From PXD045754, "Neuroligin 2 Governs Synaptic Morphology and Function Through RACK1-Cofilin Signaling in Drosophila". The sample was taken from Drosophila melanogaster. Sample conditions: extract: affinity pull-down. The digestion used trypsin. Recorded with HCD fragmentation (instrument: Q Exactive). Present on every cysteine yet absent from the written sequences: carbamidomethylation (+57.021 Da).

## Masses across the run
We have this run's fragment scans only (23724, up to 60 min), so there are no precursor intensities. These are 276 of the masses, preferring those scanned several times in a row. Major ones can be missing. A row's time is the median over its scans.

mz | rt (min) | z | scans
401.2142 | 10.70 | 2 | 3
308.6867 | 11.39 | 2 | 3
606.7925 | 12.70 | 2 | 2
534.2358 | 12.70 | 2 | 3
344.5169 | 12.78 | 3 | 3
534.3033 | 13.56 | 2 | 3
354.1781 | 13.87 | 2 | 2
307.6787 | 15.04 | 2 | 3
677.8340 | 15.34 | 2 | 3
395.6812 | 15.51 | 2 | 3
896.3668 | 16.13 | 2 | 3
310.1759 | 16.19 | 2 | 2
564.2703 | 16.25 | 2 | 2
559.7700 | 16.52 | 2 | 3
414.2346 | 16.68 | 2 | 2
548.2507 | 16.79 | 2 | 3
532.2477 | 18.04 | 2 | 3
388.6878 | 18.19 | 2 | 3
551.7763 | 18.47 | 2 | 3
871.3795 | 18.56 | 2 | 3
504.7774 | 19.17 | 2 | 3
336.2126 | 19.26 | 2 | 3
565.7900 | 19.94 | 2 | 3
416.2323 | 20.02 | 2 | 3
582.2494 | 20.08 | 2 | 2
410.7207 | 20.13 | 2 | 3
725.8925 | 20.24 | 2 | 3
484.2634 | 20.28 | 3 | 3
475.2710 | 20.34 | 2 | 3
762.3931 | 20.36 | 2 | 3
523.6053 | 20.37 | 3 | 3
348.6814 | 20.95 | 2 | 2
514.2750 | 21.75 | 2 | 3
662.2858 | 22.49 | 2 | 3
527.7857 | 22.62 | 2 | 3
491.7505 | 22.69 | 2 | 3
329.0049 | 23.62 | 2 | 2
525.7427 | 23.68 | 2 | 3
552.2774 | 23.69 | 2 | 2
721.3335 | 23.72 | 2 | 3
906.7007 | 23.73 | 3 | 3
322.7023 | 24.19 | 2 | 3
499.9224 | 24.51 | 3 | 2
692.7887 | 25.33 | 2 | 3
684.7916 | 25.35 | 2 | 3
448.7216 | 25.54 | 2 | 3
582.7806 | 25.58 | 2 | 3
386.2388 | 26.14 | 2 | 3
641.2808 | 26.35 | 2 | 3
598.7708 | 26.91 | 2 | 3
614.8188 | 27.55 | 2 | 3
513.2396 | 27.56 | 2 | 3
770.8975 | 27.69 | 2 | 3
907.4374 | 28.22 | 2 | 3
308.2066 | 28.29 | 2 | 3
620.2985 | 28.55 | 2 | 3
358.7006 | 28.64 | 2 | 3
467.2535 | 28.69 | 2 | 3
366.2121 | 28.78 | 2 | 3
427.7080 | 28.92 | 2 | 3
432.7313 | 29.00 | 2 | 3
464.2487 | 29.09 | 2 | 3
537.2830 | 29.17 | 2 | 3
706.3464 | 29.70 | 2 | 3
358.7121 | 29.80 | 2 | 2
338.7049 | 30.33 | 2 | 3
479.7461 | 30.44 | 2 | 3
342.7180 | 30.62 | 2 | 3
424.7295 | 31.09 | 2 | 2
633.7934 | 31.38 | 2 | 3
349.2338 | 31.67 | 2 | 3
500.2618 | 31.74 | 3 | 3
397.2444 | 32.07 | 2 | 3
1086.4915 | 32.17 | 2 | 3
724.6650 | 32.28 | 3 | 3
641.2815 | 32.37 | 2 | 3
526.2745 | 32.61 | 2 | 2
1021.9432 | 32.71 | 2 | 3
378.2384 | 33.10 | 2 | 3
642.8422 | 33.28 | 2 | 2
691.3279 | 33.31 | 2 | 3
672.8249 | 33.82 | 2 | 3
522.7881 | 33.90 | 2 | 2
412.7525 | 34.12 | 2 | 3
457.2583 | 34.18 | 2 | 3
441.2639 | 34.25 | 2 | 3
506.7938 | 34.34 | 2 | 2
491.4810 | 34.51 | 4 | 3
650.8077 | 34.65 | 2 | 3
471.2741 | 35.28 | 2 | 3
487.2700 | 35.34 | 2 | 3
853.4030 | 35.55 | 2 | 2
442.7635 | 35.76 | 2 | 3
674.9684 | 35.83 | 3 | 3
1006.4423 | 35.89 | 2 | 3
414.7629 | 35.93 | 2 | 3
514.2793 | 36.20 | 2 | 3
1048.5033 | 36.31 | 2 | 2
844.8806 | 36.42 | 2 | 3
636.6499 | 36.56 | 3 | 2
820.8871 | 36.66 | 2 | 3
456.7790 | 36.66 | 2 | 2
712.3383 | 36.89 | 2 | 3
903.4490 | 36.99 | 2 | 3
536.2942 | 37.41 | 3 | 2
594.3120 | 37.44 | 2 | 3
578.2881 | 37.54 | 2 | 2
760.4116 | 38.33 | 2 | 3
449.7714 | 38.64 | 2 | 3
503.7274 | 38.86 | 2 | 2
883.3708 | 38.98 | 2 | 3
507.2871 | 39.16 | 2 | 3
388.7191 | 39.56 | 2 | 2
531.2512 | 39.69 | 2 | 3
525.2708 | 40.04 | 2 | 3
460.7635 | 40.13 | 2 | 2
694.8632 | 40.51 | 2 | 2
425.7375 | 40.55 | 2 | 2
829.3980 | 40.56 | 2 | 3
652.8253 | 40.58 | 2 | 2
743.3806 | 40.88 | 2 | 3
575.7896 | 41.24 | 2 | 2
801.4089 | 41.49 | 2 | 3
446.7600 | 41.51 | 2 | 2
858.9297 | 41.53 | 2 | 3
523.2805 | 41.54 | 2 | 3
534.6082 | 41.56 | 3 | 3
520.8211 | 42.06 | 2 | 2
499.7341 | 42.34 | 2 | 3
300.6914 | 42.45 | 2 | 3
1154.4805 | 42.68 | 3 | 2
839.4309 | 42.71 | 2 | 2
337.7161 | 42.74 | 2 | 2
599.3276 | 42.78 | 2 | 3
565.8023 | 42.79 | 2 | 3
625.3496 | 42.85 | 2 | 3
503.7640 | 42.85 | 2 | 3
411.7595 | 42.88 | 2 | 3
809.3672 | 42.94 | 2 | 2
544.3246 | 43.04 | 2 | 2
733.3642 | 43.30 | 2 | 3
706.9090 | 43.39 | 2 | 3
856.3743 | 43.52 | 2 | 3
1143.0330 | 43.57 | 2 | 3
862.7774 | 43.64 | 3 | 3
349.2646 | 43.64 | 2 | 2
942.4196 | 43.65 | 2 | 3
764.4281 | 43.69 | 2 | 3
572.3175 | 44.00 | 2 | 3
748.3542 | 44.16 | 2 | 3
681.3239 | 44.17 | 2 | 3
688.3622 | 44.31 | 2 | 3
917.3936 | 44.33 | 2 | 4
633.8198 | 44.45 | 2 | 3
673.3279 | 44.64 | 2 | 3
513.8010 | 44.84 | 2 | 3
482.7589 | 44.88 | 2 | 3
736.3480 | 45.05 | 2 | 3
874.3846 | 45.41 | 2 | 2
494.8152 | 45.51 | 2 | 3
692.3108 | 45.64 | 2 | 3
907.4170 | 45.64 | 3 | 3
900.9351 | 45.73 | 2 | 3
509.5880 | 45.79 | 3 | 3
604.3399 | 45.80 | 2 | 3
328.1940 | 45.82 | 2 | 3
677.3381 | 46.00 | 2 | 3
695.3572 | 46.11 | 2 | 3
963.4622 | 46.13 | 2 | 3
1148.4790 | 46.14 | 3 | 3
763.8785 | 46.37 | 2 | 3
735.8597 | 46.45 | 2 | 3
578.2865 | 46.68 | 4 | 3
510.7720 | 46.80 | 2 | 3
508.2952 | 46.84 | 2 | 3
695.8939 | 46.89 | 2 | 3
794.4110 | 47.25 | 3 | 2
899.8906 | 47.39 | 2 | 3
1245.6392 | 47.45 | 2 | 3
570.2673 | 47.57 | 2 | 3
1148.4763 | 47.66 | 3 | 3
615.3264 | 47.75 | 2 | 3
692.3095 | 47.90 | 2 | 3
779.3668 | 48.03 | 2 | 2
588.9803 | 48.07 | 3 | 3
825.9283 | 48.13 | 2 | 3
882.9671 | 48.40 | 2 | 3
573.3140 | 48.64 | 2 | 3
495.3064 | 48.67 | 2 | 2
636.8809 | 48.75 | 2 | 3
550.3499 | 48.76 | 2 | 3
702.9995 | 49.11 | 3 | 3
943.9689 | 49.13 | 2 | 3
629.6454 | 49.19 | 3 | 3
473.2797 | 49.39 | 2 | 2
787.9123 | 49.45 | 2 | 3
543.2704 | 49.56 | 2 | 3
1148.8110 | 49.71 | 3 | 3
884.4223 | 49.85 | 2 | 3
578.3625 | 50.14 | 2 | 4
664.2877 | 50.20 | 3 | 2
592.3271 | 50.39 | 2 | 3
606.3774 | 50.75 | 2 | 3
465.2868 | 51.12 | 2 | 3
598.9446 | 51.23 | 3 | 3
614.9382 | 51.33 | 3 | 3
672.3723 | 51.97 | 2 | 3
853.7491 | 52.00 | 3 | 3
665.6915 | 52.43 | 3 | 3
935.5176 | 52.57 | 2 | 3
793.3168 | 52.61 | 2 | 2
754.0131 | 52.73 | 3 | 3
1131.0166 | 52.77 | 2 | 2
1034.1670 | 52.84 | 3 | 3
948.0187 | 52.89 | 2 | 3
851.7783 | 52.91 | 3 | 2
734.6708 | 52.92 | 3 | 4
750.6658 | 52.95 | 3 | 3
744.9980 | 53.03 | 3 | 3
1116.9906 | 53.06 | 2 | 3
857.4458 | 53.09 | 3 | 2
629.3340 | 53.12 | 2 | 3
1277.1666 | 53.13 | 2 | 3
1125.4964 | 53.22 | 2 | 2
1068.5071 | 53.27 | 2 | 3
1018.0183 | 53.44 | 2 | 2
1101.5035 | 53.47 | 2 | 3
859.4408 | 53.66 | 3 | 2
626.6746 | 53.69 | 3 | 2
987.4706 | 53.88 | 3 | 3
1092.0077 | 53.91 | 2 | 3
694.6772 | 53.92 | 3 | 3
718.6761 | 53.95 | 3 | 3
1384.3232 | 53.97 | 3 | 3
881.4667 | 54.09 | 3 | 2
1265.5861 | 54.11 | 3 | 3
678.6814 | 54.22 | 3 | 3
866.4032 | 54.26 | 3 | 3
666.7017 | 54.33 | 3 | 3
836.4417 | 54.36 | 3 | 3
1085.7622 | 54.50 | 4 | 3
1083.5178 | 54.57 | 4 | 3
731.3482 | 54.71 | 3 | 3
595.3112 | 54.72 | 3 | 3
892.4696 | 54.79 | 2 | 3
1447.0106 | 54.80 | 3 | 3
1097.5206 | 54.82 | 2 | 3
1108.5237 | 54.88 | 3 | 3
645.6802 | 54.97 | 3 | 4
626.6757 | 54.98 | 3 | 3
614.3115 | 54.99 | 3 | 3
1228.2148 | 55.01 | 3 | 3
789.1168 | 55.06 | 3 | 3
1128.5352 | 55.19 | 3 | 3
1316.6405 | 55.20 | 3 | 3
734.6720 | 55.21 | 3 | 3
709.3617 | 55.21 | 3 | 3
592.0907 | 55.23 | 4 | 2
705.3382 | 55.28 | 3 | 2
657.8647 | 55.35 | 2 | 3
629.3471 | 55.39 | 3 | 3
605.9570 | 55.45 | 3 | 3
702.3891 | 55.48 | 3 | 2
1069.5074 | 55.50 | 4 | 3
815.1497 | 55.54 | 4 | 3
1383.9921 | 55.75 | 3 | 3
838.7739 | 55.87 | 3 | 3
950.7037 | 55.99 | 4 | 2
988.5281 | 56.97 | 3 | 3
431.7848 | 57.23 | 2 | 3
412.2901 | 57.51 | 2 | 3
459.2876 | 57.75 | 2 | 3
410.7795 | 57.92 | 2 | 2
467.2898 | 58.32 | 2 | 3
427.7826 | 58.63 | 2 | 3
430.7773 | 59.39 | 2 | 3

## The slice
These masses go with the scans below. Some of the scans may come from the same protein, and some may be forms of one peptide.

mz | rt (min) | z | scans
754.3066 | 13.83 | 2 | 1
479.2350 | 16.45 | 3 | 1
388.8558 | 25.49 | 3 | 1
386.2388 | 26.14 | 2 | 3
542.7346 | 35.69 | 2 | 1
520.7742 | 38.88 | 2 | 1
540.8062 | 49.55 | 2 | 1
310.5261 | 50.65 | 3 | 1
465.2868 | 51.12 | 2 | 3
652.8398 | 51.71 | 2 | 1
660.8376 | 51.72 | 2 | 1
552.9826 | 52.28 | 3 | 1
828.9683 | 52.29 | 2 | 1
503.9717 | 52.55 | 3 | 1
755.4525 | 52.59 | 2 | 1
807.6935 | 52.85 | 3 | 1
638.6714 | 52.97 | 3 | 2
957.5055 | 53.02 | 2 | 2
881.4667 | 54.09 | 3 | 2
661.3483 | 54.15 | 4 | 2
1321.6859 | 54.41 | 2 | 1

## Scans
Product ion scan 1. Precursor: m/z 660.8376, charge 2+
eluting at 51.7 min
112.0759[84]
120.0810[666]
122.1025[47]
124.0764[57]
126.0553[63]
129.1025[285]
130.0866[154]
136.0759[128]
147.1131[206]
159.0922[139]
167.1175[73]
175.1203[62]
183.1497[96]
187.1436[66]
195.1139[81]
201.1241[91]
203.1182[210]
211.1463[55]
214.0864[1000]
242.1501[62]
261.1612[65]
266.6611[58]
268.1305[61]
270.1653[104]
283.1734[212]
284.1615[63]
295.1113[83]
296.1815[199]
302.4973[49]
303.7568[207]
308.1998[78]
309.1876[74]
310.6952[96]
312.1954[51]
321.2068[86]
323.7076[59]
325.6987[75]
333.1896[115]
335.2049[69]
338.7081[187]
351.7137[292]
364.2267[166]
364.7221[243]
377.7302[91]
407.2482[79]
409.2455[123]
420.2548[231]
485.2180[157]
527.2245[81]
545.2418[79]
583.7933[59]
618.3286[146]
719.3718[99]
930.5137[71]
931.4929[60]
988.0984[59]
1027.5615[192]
Proposed sequence: FM(+15.99)PPITPSTWK
Reliability: very high
Lower-ranked matches: none close
Protein: Neuroligin (Nlg2, Q6NR70)
Labelled peaks: 120.08 immonium F, 129.10 y(1)-H2O, 130.09 y(1)-NH3, 147.11 y(1), 159.09 immonium W, 295.11 b(2), 308.20 PPI internal, 333.19 y(2), 409.25 PPIT internal, 618.33 y(5), 719.37 y(6)

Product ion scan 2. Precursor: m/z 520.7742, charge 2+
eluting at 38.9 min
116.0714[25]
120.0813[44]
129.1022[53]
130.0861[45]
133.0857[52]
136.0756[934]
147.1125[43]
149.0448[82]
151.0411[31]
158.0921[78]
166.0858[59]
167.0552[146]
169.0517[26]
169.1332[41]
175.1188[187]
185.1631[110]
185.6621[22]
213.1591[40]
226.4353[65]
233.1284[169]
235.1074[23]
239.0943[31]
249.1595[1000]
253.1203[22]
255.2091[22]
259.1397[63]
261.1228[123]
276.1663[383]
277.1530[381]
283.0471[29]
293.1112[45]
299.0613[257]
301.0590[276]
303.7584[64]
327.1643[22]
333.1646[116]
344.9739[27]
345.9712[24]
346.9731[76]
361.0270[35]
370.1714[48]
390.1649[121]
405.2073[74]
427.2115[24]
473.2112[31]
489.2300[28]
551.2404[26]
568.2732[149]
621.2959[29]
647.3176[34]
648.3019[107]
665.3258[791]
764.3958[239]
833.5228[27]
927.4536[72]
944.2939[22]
Proposed sequence: IYVPYETR
Reliability: very high
Lower-ranked matches: none close
Protein: Neuroligin (Nlg2, Q6NR70)
Labelled peaks: 136.08 immonium Y, 158.09 y(1)-NH3, 175.12 y(1), 233.13 PY-CO internal, 249.16 a(2), 259.14 b(2)-H2O, 261.12 PY internal, 276.17 y(2), 277.15 b(2), 293.11 YE internal, 333.16 y(5)++, 390.16 PYE internal, 405.21 y(3), 489.23 VPYE internal, 551.24 y(4)-NH3, 568.27 y(4), 647.32 y(5)-H2O, 648.30 y(5)-NH3, 665.33 y(5), 764.40 y(6), 927.45 y(7)

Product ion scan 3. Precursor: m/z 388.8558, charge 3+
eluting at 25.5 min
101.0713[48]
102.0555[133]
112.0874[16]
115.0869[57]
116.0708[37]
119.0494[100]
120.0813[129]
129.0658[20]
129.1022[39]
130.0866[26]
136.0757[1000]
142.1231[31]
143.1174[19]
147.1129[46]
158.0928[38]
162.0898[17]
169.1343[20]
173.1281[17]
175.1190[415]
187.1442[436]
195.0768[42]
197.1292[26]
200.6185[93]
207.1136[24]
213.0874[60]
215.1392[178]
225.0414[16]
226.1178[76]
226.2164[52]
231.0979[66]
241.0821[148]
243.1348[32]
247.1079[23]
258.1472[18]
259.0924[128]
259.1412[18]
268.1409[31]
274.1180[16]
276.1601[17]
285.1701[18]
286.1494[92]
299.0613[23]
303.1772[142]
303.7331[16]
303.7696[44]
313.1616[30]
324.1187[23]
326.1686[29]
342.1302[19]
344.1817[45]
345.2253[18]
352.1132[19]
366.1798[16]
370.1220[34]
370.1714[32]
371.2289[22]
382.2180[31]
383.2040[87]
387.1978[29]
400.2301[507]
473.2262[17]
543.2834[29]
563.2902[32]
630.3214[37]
Proposed sequence: TIEEEYPQR
Reliability: very high
Lower-ranked matches: none close
Protein: Neuroligin (Nlg2, Q6NR70)
Labelled peaks: 101.07 immonium Q, 102.06 immonium E, 112.09 immonium R-NH3, 136.08 immonium Y, 158.09 y(1)-NH3, 175.12 y(1), 187.14 a(2), 197.13 b(2)-H2O, 200.62 y(3)++, 215.14 b(2), 226.12 PQ internal, 231.10 EE-CO internal, 241.08 EE-H2O internal, 243.13 IE internal, 259.09 EE internal, 286.15 y(2)-NH3, 303.18 y(2), 326.17 b(3)-H2O, 344.18 b(3), 382.22 y(3)-H2O, 383.20 y(3)-NH3, 400.23 y(3), 473.23 b(4), 563.29 y(4)

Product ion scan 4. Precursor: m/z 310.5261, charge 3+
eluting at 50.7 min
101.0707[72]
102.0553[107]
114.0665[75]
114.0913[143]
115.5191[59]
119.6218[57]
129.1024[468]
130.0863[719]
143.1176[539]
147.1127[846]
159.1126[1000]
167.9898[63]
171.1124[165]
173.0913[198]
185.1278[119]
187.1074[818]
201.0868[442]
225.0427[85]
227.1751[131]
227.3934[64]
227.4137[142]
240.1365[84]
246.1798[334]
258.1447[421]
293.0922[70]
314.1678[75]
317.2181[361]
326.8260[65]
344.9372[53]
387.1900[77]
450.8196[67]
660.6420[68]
Proposed sequence: SVAELLAVK
Reliability: very high
Lower-ranked matches: none close
Protein: Neuroligin (Nlg2, Q6NR70)
Labelled peaks: 102.06 immonium E, 129.10 y(1)-H2O, 130.09 y(1)-NH3, 143.12 VA-CO internal, 147.11 y(1), 159.11 y(3)++, 171.11 VA internal, 173.09 AE-CO internal, 185.13 LA internal, 187.11 b(2), 201.09 AE internal, 227.18 LL internal, 240.14 b(3)-H2O, 246.18 y(2), 258.14 b(3), 317.22 y(3), 387.19 b(4)

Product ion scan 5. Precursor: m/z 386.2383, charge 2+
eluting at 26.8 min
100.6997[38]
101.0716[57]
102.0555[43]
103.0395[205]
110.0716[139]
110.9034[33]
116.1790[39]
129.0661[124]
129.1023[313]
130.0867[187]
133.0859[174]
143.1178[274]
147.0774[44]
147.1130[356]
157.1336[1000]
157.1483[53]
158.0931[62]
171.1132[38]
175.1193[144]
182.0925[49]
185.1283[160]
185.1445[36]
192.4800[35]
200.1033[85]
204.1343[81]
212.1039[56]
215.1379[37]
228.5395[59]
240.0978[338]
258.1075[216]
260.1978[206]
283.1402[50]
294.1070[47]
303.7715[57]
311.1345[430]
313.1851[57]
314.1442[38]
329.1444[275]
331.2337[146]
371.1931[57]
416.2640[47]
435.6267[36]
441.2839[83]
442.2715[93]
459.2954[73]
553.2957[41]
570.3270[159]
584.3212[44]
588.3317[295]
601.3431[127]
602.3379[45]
Proposed sequence: QAIQALK
Reliability: high
Lower-ranked matches: none close
Protein: LP12231p (CG10872, Q9VQ12)
Labelled peaks: 101.07 a(1), 129.10 y(1)-H2O, 130.09 y(1)-NH3, 147.11 y(1), 182.09 b(2)-H2O, 200.10 b(2), 260.20 y(2), 313.19 b(3), 331.23 y(3), 441.28 y(4)-H2O, 442.27 y(4)-NH3, 459.30 y(4)

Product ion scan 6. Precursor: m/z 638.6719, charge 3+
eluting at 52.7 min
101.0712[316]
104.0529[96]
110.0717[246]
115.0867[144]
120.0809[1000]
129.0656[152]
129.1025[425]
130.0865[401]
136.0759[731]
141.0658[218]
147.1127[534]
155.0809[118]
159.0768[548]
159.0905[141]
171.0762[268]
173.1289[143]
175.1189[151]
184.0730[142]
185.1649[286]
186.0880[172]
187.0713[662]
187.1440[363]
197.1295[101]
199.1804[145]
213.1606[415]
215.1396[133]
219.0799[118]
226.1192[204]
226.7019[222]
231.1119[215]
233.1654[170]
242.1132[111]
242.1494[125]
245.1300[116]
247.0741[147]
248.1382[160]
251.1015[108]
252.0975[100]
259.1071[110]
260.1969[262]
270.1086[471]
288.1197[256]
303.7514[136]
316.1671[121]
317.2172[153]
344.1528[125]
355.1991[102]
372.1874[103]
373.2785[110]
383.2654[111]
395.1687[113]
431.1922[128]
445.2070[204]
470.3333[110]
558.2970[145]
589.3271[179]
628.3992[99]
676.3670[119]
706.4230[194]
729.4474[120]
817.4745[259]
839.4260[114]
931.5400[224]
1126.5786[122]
Proposed sequence: DATLQFLSDGHTASPLIK
Reliability: high
Lower-ranked matches: none close
Protein: Neuroligin (Nlg2, Q6NR70)
Labelled peaks: 101.07 immonium Q, 110.07 immonium H, 120.08 immonium F, 129.10 y(1)-H2O, 130.09 y(1)-NH3, 147.11 y(1), 159.08 a(2), 187.07 b(2), 187.14 y(3)++, 260.20 y(2), 270.11 b(3)-H2O, 288.12 b(3), 373.28 y(3), 470.33 y(4), 628.40 y(6), 729.45 y(7)

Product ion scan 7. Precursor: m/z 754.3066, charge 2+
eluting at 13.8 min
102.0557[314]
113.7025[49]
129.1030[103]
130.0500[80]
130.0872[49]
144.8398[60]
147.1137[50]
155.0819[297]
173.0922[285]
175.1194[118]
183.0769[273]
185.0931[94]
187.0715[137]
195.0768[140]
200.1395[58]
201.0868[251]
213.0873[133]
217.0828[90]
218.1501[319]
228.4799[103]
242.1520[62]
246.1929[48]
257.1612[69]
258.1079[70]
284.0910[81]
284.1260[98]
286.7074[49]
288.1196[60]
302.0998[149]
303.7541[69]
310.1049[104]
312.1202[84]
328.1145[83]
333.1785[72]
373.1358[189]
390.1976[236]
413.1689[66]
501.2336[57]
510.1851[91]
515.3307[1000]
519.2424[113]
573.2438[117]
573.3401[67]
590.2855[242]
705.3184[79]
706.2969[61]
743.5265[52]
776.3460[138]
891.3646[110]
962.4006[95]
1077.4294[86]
Proposed sequence: EAETDADADAEGDAK
Reliability: very high
Lower-ranked matches: none close
Protein: Neuroligin (Nlg2, Q6NR70)
Labelled peaks: 102.06 a(1), 129.10 y(1)-H2O, 130.09 y(1)-NH3, 147.11 y(1), 173.09 a(2), 183.08 b(2)-H2O, 187.07 DA internal, 200.14 y(2)-H2O, 201.09 b(2), 217.08 TD internal, 218.15 y(2), 258.11 ADA internal, 288.12 TDA internal, 302.10 DAD internal, 312.12 b(3)-H2O, 333.18 y(3), 373.14 DADA internal, 390.20 y(4), 413.17 b(4)-H2O, 501.23 y(5)-H2O, 519.24 y(5), 573.24 y(6)-NH3, 590.29 y(6), 705.32 y(7), 776.35 y(8), 891.36 y(9), 962.40 y(10), 1077.43 y(11)

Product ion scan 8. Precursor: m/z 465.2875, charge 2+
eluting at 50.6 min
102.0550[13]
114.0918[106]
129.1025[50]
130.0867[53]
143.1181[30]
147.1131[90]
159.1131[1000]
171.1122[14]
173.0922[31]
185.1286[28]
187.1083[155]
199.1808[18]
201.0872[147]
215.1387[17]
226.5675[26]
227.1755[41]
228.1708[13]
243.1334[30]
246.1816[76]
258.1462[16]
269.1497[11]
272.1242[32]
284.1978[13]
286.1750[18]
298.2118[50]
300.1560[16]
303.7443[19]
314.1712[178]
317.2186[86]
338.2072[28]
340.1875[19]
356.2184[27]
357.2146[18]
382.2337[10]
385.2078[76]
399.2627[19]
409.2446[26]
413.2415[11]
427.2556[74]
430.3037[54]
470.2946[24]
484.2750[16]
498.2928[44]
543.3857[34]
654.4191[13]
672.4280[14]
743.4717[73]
The same neutral mass as scan 4, in a different charge state and at about the same time. The peaks in common include scan 4's b(2), b(3), y(1), y(2) and y(3).
Proposed sequence: SVAELLAVK
Reliability: very high
Lower-ranked matches: none close
Protein: Neuroligin (Nlg2, Q6NR70)
Labelled peaks: 102.06 immonium E, 129.10 y(1)-H2O, 130.09 y(1)-NH3, 143.12 VA-CO internal, 147.11 y(1), 159.11 a(2), 171.11 VA internal, 173.09 AE-CO internal, 185.13 LA internal, 187.11 b(2), 199.18 LL-CO internal, 201.09 AE internal, 215.14 EL-CO internal, 227.18 LL internal, 228.17 y(2)-H2O, 243.13 EL internal, 246.18 y(2), 258.15 b(3), 284.20 LAV internal, 298.21 LLA internal, 300.16 VAE internal, 314.17 AEL internal, 317.22 y(3), 338.21 ELL-H2O internal, 356.22 ELL internal, 413.24 VAEL internal, 427.26 AELL internal, 430.30 y(4), 543.39 y(5), 654.42 y(6)-H2O, 672.43 y(6), 743.47 y(7)

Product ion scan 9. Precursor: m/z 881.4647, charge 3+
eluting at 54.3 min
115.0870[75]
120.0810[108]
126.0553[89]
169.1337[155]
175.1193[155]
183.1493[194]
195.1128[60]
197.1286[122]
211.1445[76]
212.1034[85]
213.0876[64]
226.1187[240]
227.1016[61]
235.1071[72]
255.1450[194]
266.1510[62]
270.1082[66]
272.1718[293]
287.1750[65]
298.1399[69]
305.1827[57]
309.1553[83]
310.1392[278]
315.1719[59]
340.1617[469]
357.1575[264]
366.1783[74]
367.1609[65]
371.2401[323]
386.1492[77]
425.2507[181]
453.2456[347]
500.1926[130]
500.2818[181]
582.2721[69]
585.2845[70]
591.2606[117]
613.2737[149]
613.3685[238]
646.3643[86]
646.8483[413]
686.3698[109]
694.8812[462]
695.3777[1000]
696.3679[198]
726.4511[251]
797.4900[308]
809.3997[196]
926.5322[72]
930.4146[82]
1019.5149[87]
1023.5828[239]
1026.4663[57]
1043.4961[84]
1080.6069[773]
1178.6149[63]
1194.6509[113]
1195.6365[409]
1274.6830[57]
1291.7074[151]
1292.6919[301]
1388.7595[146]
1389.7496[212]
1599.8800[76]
Proposed sequence: FSPVCPQNIPIPPN(+0.98)GPEALLEVPR
Reliability: low
Lower-ranked matches: FSPVCPQNIPIPPNGPEALLEVPR with an M+1 precursor [very low]
Deamidation and a 13C precursor both add about 1 Da.
Protein: Neuroligin (Nlg2, Q6NR70)
Labelled peaks for the first candidate: 120.08 immonium F, 169.13 PV-CO internal, 175.12 y(1), 183.15 IP-CO internal, 195.11 PP internal, 197.13 PV internal, 211.14 IP internal, 213.09 PN(+0.98) internal, 226.12 PQ internal, 227.10 PE internal, 235.11 b(2), 255.15 y(2)-NH3, 270.11 PN(+0.98)G internal, 272.17 y(2), 298.14 PEA internal, 310.14 PPN(+0.98) internal, 340.16 PQN internal, 357.16 PVC internal, 367.16 PPN(+0.98)G internal, 371.24 y(3), 386.15 CPQ internal, 453.25 PQNI internal, 500.19 CPQN internal, 500.28 y(4), 582.27 PVCPQ internal, 591.26 b(5), 613.37 y(5), 646.85 y(12)++, 686.37 y(13)-H2O++, 695.38 y(13)++, 726.45 y(6), 797.49 y(7), 926.53 y(8), 930.41 b(8), 1023.58 y(9), 1026.47 b(9)-NH3, 1043.50 b(9), 1080.61 y(10), 1178.61 y(11)-NH3, 1195.64 y(11), 1274.68 y(12)-H2O, 1292.69 y(12), 1389.75 y(13), 1599.88 y(15)

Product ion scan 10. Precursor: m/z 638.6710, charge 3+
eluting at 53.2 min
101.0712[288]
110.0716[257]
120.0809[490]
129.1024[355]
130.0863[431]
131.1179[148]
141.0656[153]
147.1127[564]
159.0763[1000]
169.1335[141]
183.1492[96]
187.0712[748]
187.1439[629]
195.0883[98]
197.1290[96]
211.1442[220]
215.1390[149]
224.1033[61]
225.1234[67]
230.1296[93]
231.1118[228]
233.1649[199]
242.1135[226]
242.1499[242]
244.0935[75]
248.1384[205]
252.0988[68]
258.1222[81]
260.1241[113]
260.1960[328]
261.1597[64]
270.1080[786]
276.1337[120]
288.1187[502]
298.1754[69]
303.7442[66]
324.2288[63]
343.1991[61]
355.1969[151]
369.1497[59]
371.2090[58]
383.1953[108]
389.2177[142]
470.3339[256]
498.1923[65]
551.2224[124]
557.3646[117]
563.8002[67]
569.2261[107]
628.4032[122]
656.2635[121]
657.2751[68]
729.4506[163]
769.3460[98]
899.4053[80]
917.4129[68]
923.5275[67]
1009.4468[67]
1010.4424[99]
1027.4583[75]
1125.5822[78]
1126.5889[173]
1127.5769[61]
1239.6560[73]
Same precursor as scan 6. Shared peaks include that scan's b(2), b(3), y(1), y(2), y(3)++, y(4), y(6) and y(7).
Proposed sequence: DATLQFLSDGHTASPLIK
Reliability: very high
Lower-ranked matches: none close
Protein: Neuroligin (Nlg2, Q6NR70)
Labelled peaks: 101.07 immonium Q, 110.07 immonium H, 120.08 immonium F, 129.10 y(1)-H2O, 130.09 y(1)-NH3, 147.11 y(1), 159.08 a(2), 183.15 PL-CO internal, 187.07 b(2), 187.14 y(3)++, 195.09 GH internal, 197.13 TL-H2O internal, 211.14 PL internal, 215.14 TL internal, 233.16 FL-CO internal, 242.15 LQ internal, 248.14 QF-CO internal, 260.12 a(3), 260.20 y(2), 261.16 FL internal, 270.11 b(3)-H2O, 276.13 QF internal, 288.12 b(3), 298.18 SPL internal, 324.23 PLI internal, 343.20 TLQ internal, 383.20 b(4)-H2O, 389.22 LQF internal, 470.33 y(4), 557.36 y(5), 628.40 y(6), 729.45 y(7), 923.53 y(9), 1125.58 y(11)

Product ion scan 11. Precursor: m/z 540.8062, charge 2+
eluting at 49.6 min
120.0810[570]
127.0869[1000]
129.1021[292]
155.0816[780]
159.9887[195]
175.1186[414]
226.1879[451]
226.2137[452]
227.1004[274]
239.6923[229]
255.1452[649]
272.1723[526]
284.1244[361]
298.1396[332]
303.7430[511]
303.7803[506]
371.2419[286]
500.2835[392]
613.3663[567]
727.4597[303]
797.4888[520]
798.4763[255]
Proposed sequence: GPEALLEVPR
Reliability: very high
Lower-ranked matches: none close
Protein: Neuroligin (Nlg2, Q6NR70)
Labelled peaks: 127.09 a(2), 155.08 b(2), 175.12 y(1), 255.15 y(2)-NH3, 272.17 y(2), 284.12 b(3), 298.14 PEA internal, 371.24 y(3), 500.28 y(4), 613.37 y(5), 797.49 y(7)

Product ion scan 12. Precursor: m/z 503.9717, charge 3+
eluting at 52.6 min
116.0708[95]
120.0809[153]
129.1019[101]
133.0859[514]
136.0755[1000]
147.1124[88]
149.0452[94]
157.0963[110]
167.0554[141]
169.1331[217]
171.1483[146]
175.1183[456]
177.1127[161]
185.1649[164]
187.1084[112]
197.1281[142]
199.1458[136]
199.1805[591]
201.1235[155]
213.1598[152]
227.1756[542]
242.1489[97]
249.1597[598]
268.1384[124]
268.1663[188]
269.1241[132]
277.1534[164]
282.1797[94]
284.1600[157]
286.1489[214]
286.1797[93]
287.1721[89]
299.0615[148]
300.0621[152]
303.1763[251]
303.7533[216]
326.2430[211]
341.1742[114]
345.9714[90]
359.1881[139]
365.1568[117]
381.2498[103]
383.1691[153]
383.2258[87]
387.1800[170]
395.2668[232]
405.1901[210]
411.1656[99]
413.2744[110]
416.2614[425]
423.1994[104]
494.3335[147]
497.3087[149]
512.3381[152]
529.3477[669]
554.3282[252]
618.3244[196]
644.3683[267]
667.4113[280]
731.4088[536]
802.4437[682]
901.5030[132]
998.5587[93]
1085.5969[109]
Proposed sequence: ILVVSPVASDLIQR
Reliability: very high
Lower-ranked matches: none close
Protein: Neuroligin (Nlg2, Q6NR70)
Labelled peaks: 175.12 y(1), 199.18 a(2), 227.18 b(2), 268.17 PVA internal, 284.16 VSP internal, 286.15 y(2)-NH3, 303.18 y(2), 326.24 b(3), 383.23 VVSP internal, 416.26 y(3), 494.33 b(5)-H2O, 512.34 b(5), 529.35 y(4), 644.37 y(5), 731.41 y(6), 802.44 y(7), 901.50 y(8), 998.56 y(9), 1085.60 y(10)

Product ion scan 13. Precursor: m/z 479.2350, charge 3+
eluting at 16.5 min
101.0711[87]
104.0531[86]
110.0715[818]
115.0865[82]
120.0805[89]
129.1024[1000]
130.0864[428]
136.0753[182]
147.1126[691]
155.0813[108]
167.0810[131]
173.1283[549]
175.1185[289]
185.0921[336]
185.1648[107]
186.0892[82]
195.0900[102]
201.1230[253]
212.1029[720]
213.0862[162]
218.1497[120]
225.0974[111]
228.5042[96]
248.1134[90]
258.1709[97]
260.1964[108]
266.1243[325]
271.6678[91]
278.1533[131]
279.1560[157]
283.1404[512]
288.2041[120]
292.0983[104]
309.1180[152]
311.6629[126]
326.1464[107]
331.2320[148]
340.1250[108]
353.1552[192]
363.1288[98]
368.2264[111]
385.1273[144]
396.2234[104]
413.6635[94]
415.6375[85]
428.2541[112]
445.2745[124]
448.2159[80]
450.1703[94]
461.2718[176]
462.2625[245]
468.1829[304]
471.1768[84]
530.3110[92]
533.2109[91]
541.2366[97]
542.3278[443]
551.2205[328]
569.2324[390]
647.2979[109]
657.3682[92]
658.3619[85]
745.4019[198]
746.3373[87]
Proposed sequence: AGHSDTPNNPNALK
Reliability: very high
Lower-ranked matches: none close
Protein: Fasciclin-1 (Fas1, P10674)
Labelled peaks: 101.07 a(2), 110.07 immonium H, 129.10 y(1)-H2O, 130.09 y(1)-NH3, 147.11 y(1), 248.11 b(3)-H2O, 260.20 y(2), 266.12 b(3), 271.67 y(5)++, 283.14 PNA internal, 326.15 PNN internal, 331.23 y(3), 340.13 HSD internal, 353.16 b(4), 396.22 PNAL internal, 428.25 y(4)-NH3, 445.27 y(4), 450.17 b(5)-H2O, 468.18 b(5), 541.24 a(6), 542.33 y(5), 551.22 b(6)-H2O, 569.23 b(6)

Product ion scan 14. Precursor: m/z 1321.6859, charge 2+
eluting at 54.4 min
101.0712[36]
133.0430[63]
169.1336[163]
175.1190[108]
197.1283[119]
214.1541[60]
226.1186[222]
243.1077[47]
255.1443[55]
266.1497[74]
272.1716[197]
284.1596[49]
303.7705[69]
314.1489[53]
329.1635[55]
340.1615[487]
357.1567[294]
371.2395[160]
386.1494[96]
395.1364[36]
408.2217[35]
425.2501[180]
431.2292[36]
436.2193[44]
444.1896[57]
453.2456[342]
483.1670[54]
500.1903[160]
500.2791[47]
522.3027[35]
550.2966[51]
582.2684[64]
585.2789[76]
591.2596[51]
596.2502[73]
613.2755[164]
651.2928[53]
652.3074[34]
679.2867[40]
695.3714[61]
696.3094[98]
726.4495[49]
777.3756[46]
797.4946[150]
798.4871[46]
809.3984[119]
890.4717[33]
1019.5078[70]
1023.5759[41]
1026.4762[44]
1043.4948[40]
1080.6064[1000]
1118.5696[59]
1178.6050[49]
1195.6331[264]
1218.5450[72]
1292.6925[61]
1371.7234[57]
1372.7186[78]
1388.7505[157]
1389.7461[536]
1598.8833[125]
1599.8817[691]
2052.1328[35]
Compared with scan 11, this peptide measures about 1561.76 Da heavier. Recurring here: scan 11's y(1), y(2), y(3), y(4) and y(7).
Proposed sequence: FSPVCPQNIPIPPN(+0.98)GPEALLEVPR
Reliability: very high
Lower-ranked matches: none close
Protein: Neuroligin (Nlg2, Q6NR70)
Labelled peaks: 101.07 immonium Q, 133.04 immonium C(cam), 169.13 PV-CO internal, 175.12 y(1), 197.13 PV internal, 226.12 PQ internal, 243.11 QN internal, 255.14 y(2)-NH3, 266.15 SPV-H2O internal, 272.17 y(2), 284.16 SPV internal, 314.15 b(3)-H2O, 340.16 PQN internal, 357.16 PVC internal, 371.24 y(3), 386.15 CPQ internal, 431.23 b(4), 444.19 SPVC internal, 453.25 PQNI internal, 500.19 CPQN internal, 500.28 y(4), 550.30 PQNIP internal, 582.27 PVCPQ internal, 591.26 b(5), 695.37 y(13)++, 696.31 PVCPQN internal, 726.45 y(6), 797.49 y(7), 1023.58 y(9), 1026.48 b(9)-NH3, 1043.49 b(9), 1080.61 y(10), 1178.61 y(11)-NH3, 1195.63 y(11), 1292.69 y(12), 1371.72 y(13)-H2O, 1372.72 y(13)-NH3, 1389.75 y(13), 1599.88 y(15), 2052.13 y(19)

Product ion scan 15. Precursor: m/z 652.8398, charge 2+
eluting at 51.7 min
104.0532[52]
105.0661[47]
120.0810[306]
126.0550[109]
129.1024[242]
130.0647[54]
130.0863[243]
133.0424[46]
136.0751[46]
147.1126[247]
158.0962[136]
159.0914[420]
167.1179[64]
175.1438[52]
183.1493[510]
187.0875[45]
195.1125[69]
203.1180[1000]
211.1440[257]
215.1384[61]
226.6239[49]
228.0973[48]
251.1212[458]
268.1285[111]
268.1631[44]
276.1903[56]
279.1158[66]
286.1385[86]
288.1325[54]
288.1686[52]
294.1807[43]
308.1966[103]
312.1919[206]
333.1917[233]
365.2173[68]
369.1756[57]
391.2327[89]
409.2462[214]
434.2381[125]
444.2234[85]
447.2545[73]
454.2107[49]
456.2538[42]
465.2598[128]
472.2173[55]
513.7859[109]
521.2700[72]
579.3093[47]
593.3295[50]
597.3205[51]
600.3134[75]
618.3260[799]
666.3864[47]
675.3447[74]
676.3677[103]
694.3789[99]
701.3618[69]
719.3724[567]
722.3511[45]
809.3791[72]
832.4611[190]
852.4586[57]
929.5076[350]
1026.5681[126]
Against scan 1, this peptide measures about 16.00 Da lighter. Recurring here: scan 1's y(1), y(2), y(5) and y(6). Moved by the same mass: that scan's b(2) to 279.12.
Proposed sequence: FMPPITPSTWK
Reliability: very high
Lower-ranked matches: none close
Protein: Neuroligin (Nlg2, Q6NR70)
Labelled peaks: 104.05 immonium M, 120.08 immonium F, 129.10 y(1)-H2O, 130.09 y(1)-NH3, 147.11 y(1), 159.09 immonium W, 167.12 PP-CO internal, 183.15 PI-CO internal, 195.11 PP internal, 211.14 PI internal, 215.14 IT internal, 251.12 a(2), 268.13 TPS-H2O internal, 279.12 b(2), 286.14 TPS internal, 288.13 TW internal, 294.18 PIT-H2O internal, 308.20 PPI internal, 312.19 PIT internal, 333.19 y(2), 409.25 PPIT internal, 434.24 y(3), 456.25 y(8)-H2O++, 465.26 y(8)++, 472.22 PSTW internal, 513.79 y(9)++, 521.27 y(4), 579.31 y(10)++, 593.33 PPITPS internal, 597.32 PITPST internal, 600.31 y(5)-H2O, 618.33 y(5), 701.36 y(6)-H2O, 719.37 y(6), 832.46 y(7), 929.51 y(8), 1026.57 y(9)

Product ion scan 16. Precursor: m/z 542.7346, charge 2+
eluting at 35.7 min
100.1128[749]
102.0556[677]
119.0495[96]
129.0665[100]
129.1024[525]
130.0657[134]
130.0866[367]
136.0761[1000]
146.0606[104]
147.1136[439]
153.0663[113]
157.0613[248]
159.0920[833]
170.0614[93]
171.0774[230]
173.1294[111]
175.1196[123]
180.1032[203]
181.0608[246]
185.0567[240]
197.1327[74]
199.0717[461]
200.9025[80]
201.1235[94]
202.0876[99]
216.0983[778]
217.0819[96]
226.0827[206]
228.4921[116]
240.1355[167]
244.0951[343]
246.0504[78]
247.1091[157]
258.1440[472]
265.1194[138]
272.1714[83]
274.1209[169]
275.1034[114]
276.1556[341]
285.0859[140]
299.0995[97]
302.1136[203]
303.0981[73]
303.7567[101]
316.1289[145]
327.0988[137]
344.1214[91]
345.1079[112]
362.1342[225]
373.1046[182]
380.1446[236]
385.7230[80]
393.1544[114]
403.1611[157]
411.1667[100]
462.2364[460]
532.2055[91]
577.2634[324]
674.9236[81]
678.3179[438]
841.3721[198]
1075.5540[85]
Proposed sequence: NEYTDWEK
Reliability: very high
Lower-ranked matches: none close
Protein: Neuroligin (Nlg2, Q6NR70)
Labelled peaks: 102.06 immonium E, 129.10 y(1)-H2O, 130.09 y(1)-NH3, 136.08 immonium Y, 147.11 y(1), 159.09 immonium W, 199.07 TD-H2O internal, 216.10 a(2), 217.08 TD internal, 226.08 b(2)-H2O, 244.10 b(2), 247.11 YT-H2O internal, 258.14 y(2)-H2O, 265.12 YT internal, 274.12 DW-CO internal, 276.16 y(2), 302.11 DW internal, 316.13 WE internal, 362.13 YTD-H2O internal, 380.14 YTD internal, 403.16 TDW internal, 462.24 y(3), 532.21 TDWE internal, 577.26 y(4), 678.32 y(5), 841.37 y(6)

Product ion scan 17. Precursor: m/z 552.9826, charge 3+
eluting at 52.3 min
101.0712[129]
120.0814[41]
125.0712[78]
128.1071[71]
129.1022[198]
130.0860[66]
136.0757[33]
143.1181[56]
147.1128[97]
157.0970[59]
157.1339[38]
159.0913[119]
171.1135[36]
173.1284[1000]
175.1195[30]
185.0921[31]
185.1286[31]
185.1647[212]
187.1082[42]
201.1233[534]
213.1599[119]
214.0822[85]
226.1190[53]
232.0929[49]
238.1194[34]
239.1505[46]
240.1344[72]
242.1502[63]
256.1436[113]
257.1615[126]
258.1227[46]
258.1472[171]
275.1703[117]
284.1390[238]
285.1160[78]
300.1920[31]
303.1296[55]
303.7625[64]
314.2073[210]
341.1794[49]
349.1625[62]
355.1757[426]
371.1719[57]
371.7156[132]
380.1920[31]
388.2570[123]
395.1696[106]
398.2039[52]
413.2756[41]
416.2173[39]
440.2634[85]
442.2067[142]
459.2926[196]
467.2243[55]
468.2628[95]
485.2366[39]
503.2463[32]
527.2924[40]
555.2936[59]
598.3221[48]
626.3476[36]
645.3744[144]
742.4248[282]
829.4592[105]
Proposed sequence: TVLVSGSALSPWAIQK
Reliability: very high
Lower-ranked matches: none close
Protein: Neuroligin (Nlg2, Q6NR70)
Labelled peaks: 101.07 immonium Q, 129.10 y(1)-H2O, 130.09 y(1)-NH3, 147.11 y(1), 157.10 SP-CO internal, 157.13 AL-CO internal, 159.09 immonium W, 173.13 a(2), 185.09 SP internal, 185.13 AL internal, 185.16 VL-CO internal, 187.11 VS internal, 201.12 b(2), 213.16 VL internal, 214.08 SGS-H2O internal, 232.09 SGS internal, 242.15 IQ internal, 256.14 PW-CO internal, 257.16 y(2)-H2O, 258.12 WA internal, 258.15 y(2)-NH3, 275.17 y(2), 284.14 PW internal, 300.19 LVS internal, 303.13 SGSA internal, 314.21 b(3), 355.18 PWA internal, 371.17 SPW internal, 371.72 y(6)++, 388.26 y(3), 413.28 b(4), 442.21 SPWA internal, 459.29 y(4), 468.26 PWAI internal, 626.35 b(7)-H2O, 645.37 y(5), 742.42 y(6), 829.46 y(7)

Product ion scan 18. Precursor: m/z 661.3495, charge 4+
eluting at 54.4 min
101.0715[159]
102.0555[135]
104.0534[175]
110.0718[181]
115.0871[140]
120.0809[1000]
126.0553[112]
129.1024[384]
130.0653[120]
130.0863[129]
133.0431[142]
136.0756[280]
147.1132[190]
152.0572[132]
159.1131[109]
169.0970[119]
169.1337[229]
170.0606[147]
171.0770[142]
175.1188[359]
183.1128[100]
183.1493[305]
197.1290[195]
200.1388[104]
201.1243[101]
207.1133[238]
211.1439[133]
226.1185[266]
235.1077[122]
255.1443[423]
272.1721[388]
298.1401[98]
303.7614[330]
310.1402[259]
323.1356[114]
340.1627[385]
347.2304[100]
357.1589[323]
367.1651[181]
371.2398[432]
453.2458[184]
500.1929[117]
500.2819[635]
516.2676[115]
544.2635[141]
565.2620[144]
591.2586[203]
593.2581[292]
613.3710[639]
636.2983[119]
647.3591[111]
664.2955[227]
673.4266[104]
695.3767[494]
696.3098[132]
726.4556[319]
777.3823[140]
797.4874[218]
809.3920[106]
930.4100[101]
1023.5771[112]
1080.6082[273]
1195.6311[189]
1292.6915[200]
Same neutral mass as scan 14, at another charge and at about the same time. Recurring here: scan 14's y(4), y(6), y(7), y(9), y(10), y(11), y(12) and y(13)++.
Proposed sequence: FSPVCPQNIPIPPN(+0.98)GPEALLEVPR
Reliability: very high
Lower-ranked matches: none close
Protein: Neuroligin (Nlg2, Q6NR70)
Labelled peaks: 101.07 immonium Q, 102.06 immonium E, 120.08 immonium F, 133.04 immonium C(cam), 169.13 PV-CO internal, 175.12 y(1), 183.15 IP-CO internal, 197.13 PV internal, 207.11 a(2), 211.14 IP internal, 226.12 PQ internal, 235.11 b(2), 255.14 y(2)-NH3, 272.17 y(2), 298.14 PEA internal, 310.14 PPN(+0.98) internal, 340.16 PQN internal, 357.16 PVC internal, 371.24 y(3), 453.25 PQNI internal, 500.19 CPQN internal, 500.28 y(4), 591.26 b(5), 593.26 PPN(+0.98)GPE internal, 613.37 y(5), 695.38 y(13)++, 696.31 PVCPQN internal, 726.46 y(6), 797.49 y(7), 930.41 b(8), 1023.58 y(9), 1080.61 y(10), 1195.63 y(11), 1292.69 y(12)

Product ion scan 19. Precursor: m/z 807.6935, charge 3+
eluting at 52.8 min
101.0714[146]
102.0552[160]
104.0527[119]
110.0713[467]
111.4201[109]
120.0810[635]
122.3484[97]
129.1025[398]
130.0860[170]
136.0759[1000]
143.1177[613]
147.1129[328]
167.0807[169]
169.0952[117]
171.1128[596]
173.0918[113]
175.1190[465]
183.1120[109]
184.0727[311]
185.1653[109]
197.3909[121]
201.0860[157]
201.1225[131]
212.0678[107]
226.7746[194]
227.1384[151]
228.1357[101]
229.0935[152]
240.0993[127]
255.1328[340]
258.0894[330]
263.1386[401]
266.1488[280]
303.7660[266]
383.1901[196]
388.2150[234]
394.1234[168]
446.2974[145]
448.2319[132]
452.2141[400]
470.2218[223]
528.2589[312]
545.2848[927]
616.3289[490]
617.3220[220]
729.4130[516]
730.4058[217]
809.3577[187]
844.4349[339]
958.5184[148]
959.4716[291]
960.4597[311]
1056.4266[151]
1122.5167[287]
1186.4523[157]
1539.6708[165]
Proposed sequence: VAEQTGCHGDMLYDDLAPCLR
Reliability: very high
Lower-ranked matches: none close
Protein: Neuroligin (Nlg2, Q6NR70)
Labelled peaks: 101.07 immonium Q, 102.06 immonium E, 104.05 immonium M, 110.07 immonium H, 136.08 immonium Y, 143.12 a(2), 171.11 b(2), 173.09 AE-CO internal, 175.12 y(1), 201.09 AE internal, 258.09 PC internal, 394.12 YDD internal, 448.23 y(3), 528.26 y(4)-NH3, 545.28 y(4), 616.33 y(5), 729.41 y(6), 844.43 y(7), 959.47 y(8), 1122.52 y(9), 1186.45 b(11)

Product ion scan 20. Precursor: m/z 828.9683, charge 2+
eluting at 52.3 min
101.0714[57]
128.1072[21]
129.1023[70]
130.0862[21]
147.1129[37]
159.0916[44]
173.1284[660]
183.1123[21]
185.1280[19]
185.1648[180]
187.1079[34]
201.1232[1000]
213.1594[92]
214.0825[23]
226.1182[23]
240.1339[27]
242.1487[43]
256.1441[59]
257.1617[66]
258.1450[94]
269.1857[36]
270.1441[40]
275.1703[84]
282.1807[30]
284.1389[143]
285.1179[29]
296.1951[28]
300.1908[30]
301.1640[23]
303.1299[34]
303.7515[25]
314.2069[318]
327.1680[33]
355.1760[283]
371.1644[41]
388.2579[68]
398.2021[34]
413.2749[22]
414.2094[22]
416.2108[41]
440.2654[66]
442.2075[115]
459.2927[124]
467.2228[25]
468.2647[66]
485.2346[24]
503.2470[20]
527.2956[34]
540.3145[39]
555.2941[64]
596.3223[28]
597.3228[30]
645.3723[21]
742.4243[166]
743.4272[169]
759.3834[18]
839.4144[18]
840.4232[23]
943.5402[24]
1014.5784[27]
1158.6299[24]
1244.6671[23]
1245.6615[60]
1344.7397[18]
Same neutral mass as scan 17, in a different charge state and at about the same time. The peaks in common include scan 17's b(3), b(4), y(1), y(2), y(3), y(4), y(5) and y(6).
Proposed sequence: TVLVSGSALSPWAIQK
Reliability: very high
Lower-ranked matches: none close
Protein: Neuroligin (Nlg2, Q6NR70)
Labelled peaks: 101.07 immonium Q, 129.10 y(1)-H2O, 130.09 y(1)-NH3, 147.11 y(1), 159.09 immonium W, 173.13 a(2), 183.11 b(2)-H2O, 185.13 AL internal, 185.16 VL-CO internal, 187.11 VS internal, 201.12 b(2), 213.16 VL internal, 242.15 IQ internal, 256.14 PW-CO internal, 257.16 y(2)-H2O, 258.15 y(2)-NH3, 275.17 y(2), 282.18 LVS-H2O internal, 284.14 PW internal, 296.20 b(3)-H2O, 300.19 LVS internal, 303.13 SGSA internal, 314.21 b(3), 355.18 PWA internal, 388.26 y(3), 413.27 b(4), 442.21 SPWA internal, 459.29 y(4), 596.32 PWAIQ internal, 645.37 y(5), 742.42 y(6), 1244.67 y(12)

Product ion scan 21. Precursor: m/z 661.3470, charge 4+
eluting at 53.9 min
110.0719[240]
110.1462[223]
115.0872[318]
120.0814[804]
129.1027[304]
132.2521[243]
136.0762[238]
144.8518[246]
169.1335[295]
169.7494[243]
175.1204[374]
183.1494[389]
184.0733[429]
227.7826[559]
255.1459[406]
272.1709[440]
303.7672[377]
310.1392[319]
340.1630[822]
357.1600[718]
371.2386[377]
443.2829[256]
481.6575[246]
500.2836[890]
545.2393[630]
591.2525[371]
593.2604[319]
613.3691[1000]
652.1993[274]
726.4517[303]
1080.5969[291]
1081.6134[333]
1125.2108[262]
Same neutral mass as scan 14, at another charge. Shared peaks include that scan's b(5), y(1), y(2), y(3), y(4), y(6) and y(10).
Proposed sequence: FSPVCPQNIPIPPN(+0.98)GPEALLEVPR
Reliability: moderate
Lower-ranked matches: FSPVCPQN(+0.98)IPIPPNGPEALLEVPR [very low]
Protein: Neuroligin (Nlg2, Q6NR70)
Labelled peaks for the first candidate: 120.08 immonium F, 175.12 y(1), 255.15 y(2)-NH3, 272.17 y(2), 310.14 PPN(+0.98) internal, 340.16 PQN internal, 357.16 PVC internal, 371.24 y(3), 500.28 y(4), 591.25 b(5), 593.26 PPN(+0.98)GPE internal, 613.37 y(5), 726.45 y(6), 1080.60 y(10)

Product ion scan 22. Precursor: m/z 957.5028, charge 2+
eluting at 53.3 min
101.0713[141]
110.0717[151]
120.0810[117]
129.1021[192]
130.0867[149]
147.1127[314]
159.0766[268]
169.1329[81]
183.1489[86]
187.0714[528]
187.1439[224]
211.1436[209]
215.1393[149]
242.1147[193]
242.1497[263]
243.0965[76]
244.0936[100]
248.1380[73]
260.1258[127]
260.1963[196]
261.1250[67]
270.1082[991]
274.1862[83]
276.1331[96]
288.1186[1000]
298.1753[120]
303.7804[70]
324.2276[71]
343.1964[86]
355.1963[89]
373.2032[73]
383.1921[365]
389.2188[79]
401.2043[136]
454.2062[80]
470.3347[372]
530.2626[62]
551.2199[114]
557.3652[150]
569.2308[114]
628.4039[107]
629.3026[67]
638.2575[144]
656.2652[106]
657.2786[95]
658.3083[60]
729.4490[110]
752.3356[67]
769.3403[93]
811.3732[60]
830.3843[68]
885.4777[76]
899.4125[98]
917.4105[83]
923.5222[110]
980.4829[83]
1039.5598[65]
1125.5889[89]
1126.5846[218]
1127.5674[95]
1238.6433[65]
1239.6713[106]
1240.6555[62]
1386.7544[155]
The same neutral mass as scan 10, at another charge and at about the same time. The peaks in common include scan 10's y(1), y(2), y(4), y(5), y(6), y(7), y(9) and y(11).
Proposed sequence: DATLQFLSDGHTASPLIK
Reliability: very high
Lower-ranked matches: none close
Protein: Neuroligin (Nlg2, Q6NR70)
Labelled peaks: 101.07 immonium Q, 110.07 immonium H, 120.08 immonium F, 129.10 y(1)-H2O, 130.09 y(1)-NH3, 147.11 y(1), 159.08 a(2), 183.15 PL-CO internal, 187.07 b(2), 187.14 TL-CO internal, 211.14 PL internal, 215.14 TL internal, 242.15 LQ internal, 248.14 QF-CO internal, 260.13 a(3), 260.20 y(2), 270.11 b(3)-H2O, 276.13 QF internal, 288.12 b(3), 298.18 SPL internal, 324.23 PLI internal, 343.20 TLQ internal, 383.19 b(4)-H2O, 389.22 LQF internal, 401.20 b(4), 470.33 y(4), 557.37 y(5), 628.40 y(6), 729.45 y(7), 923.52 y(9), 1125.59 y(11)

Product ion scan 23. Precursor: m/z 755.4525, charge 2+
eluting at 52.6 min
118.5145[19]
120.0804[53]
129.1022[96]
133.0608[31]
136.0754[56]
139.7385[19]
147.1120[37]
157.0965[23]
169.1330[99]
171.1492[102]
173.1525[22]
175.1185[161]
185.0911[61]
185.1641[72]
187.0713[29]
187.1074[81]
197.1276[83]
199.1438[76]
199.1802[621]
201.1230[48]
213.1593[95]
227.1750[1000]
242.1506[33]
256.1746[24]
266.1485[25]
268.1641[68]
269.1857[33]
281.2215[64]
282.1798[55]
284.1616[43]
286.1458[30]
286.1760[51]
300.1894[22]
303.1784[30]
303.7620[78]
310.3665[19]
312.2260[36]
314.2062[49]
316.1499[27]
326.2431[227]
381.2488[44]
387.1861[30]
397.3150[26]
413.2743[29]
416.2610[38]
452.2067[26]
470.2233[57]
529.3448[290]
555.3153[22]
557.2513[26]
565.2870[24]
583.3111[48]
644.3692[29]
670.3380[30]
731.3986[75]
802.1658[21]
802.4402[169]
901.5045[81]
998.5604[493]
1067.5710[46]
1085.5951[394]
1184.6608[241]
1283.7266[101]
Same neutral mass as scan 12, in a different charge state and at about the same time. Shared peaks include that scan's y(3), y(4), y(5), y(6), y(7), y(8), y(9) and y(10).
Proposed sequence: ILVVSPVASDLIQR
Reliability: very high
Lower-ranked matches: none close
Protein: Neuroligin (Nlg2, Q6NR70)
Labelled peaks: 157.10 SP-CO internal, 169.13 PV-CO internal, 171.15 VV-CO internal, 175.12 y(1), 185.09 SP internal, 185.16 LV-CO internal, 187.11 VS internal, 197.13 PV internal, 199.14 VV internal, 199.18 a(2), 213.16 LV internal, 227.18 b(2), 242.15 IQ internal, 266.15 VSP-H2O internal, 268.16 PVA internal, 284.16 VSP internal, 286.18 VVS internal, 303.18 y(2), 312.23 LVV internal, 316.15 SDL internal, 326.24 b(3), 387.19 ASDL internal, 416.26 y(3), 470.22 PVASD internal, 529.34 y(4), 583.31 PVASDL internal, 644.37 y(5), 731.40 y(6), 802.44 y(7), 901.50 y(8), 998.56 y(9), 1085.60 y(10), 1184.66 y(11), 1283.73 y(12)

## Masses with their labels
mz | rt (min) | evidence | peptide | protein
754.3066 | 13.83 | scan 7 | EAETDADADAEGDAK | Nlg2
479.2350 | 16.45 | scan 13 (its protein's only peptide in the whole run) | AGHSDTPNNPNALK | Fas1 (rests on one peptide)
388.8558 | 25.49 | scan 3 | TIEEEYPQR | Nlg2
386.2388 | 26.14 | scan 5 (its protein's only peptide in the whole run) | QAIQALK | LP12231p (Q9VQ12) (rests on one peptide)
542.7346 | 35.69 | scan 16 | NEYTDWEK | Nlg2
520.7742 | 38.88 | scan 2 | IYVPYETR | Nlg2
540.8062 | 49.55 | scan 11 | GPEALLEVPR | Nlg2
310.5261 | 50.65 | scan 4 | SVAELLAVK | Nlg2
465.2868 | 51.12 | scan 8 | SVAELLAVK | Nlg2
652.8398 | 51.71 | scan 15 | FMPPITPSTWK | Nlg2
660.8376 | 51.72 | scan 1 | FM(+15.99)PPITPSTWK | Nlg2
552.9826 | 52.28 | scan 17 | TVLVSGSALSPWAIQK | Nlg2
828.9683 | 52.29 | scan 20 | TVLVSGSALSPWAIQK | Nlg2
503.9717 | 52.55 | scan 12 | ILVVSPVASDLIQR | Nlg2
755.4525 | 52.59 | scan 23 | ILVVSPVASDLIQR | Nlg2
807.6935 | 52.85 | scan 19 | VAEQTGCHGDMLYDDLAPCLR | Nlg2
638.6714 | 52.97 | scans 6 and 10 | DATLQFLSDGHTASPLIK | Nlg2
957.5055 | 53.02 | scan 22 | DATLQFLSDGHTASPLIK | Nlg2
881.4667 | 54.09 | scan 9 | FSPVCPQNIPIPPN(+0.98)GPEALLEVPR (uncertain) | Nlg2
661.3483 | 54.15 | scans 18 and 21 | FSPVCPQNIPIPPN(+0.98)GPEALLEVPR | Nlg2
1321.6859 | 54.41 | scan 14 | FSPVCPQNIPIPPN(+0.98)GPEALLEVPR | Nlg2

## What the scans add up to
- Scans 1, 2, 3, 4, 6, 7, 8, 9, 10, 11, 12, 14, 15, 16, 17, 18, 19, 20, 21, 22 and 23: 12 peptides of Neuroligin (Nlg2, Q6NR70). These scans cover residues 54-68, 221-231, 239-262, 287-294, 408-437, 446-466, 469-477, 582-589, 599-616 and 637-645 of its 1248 residues.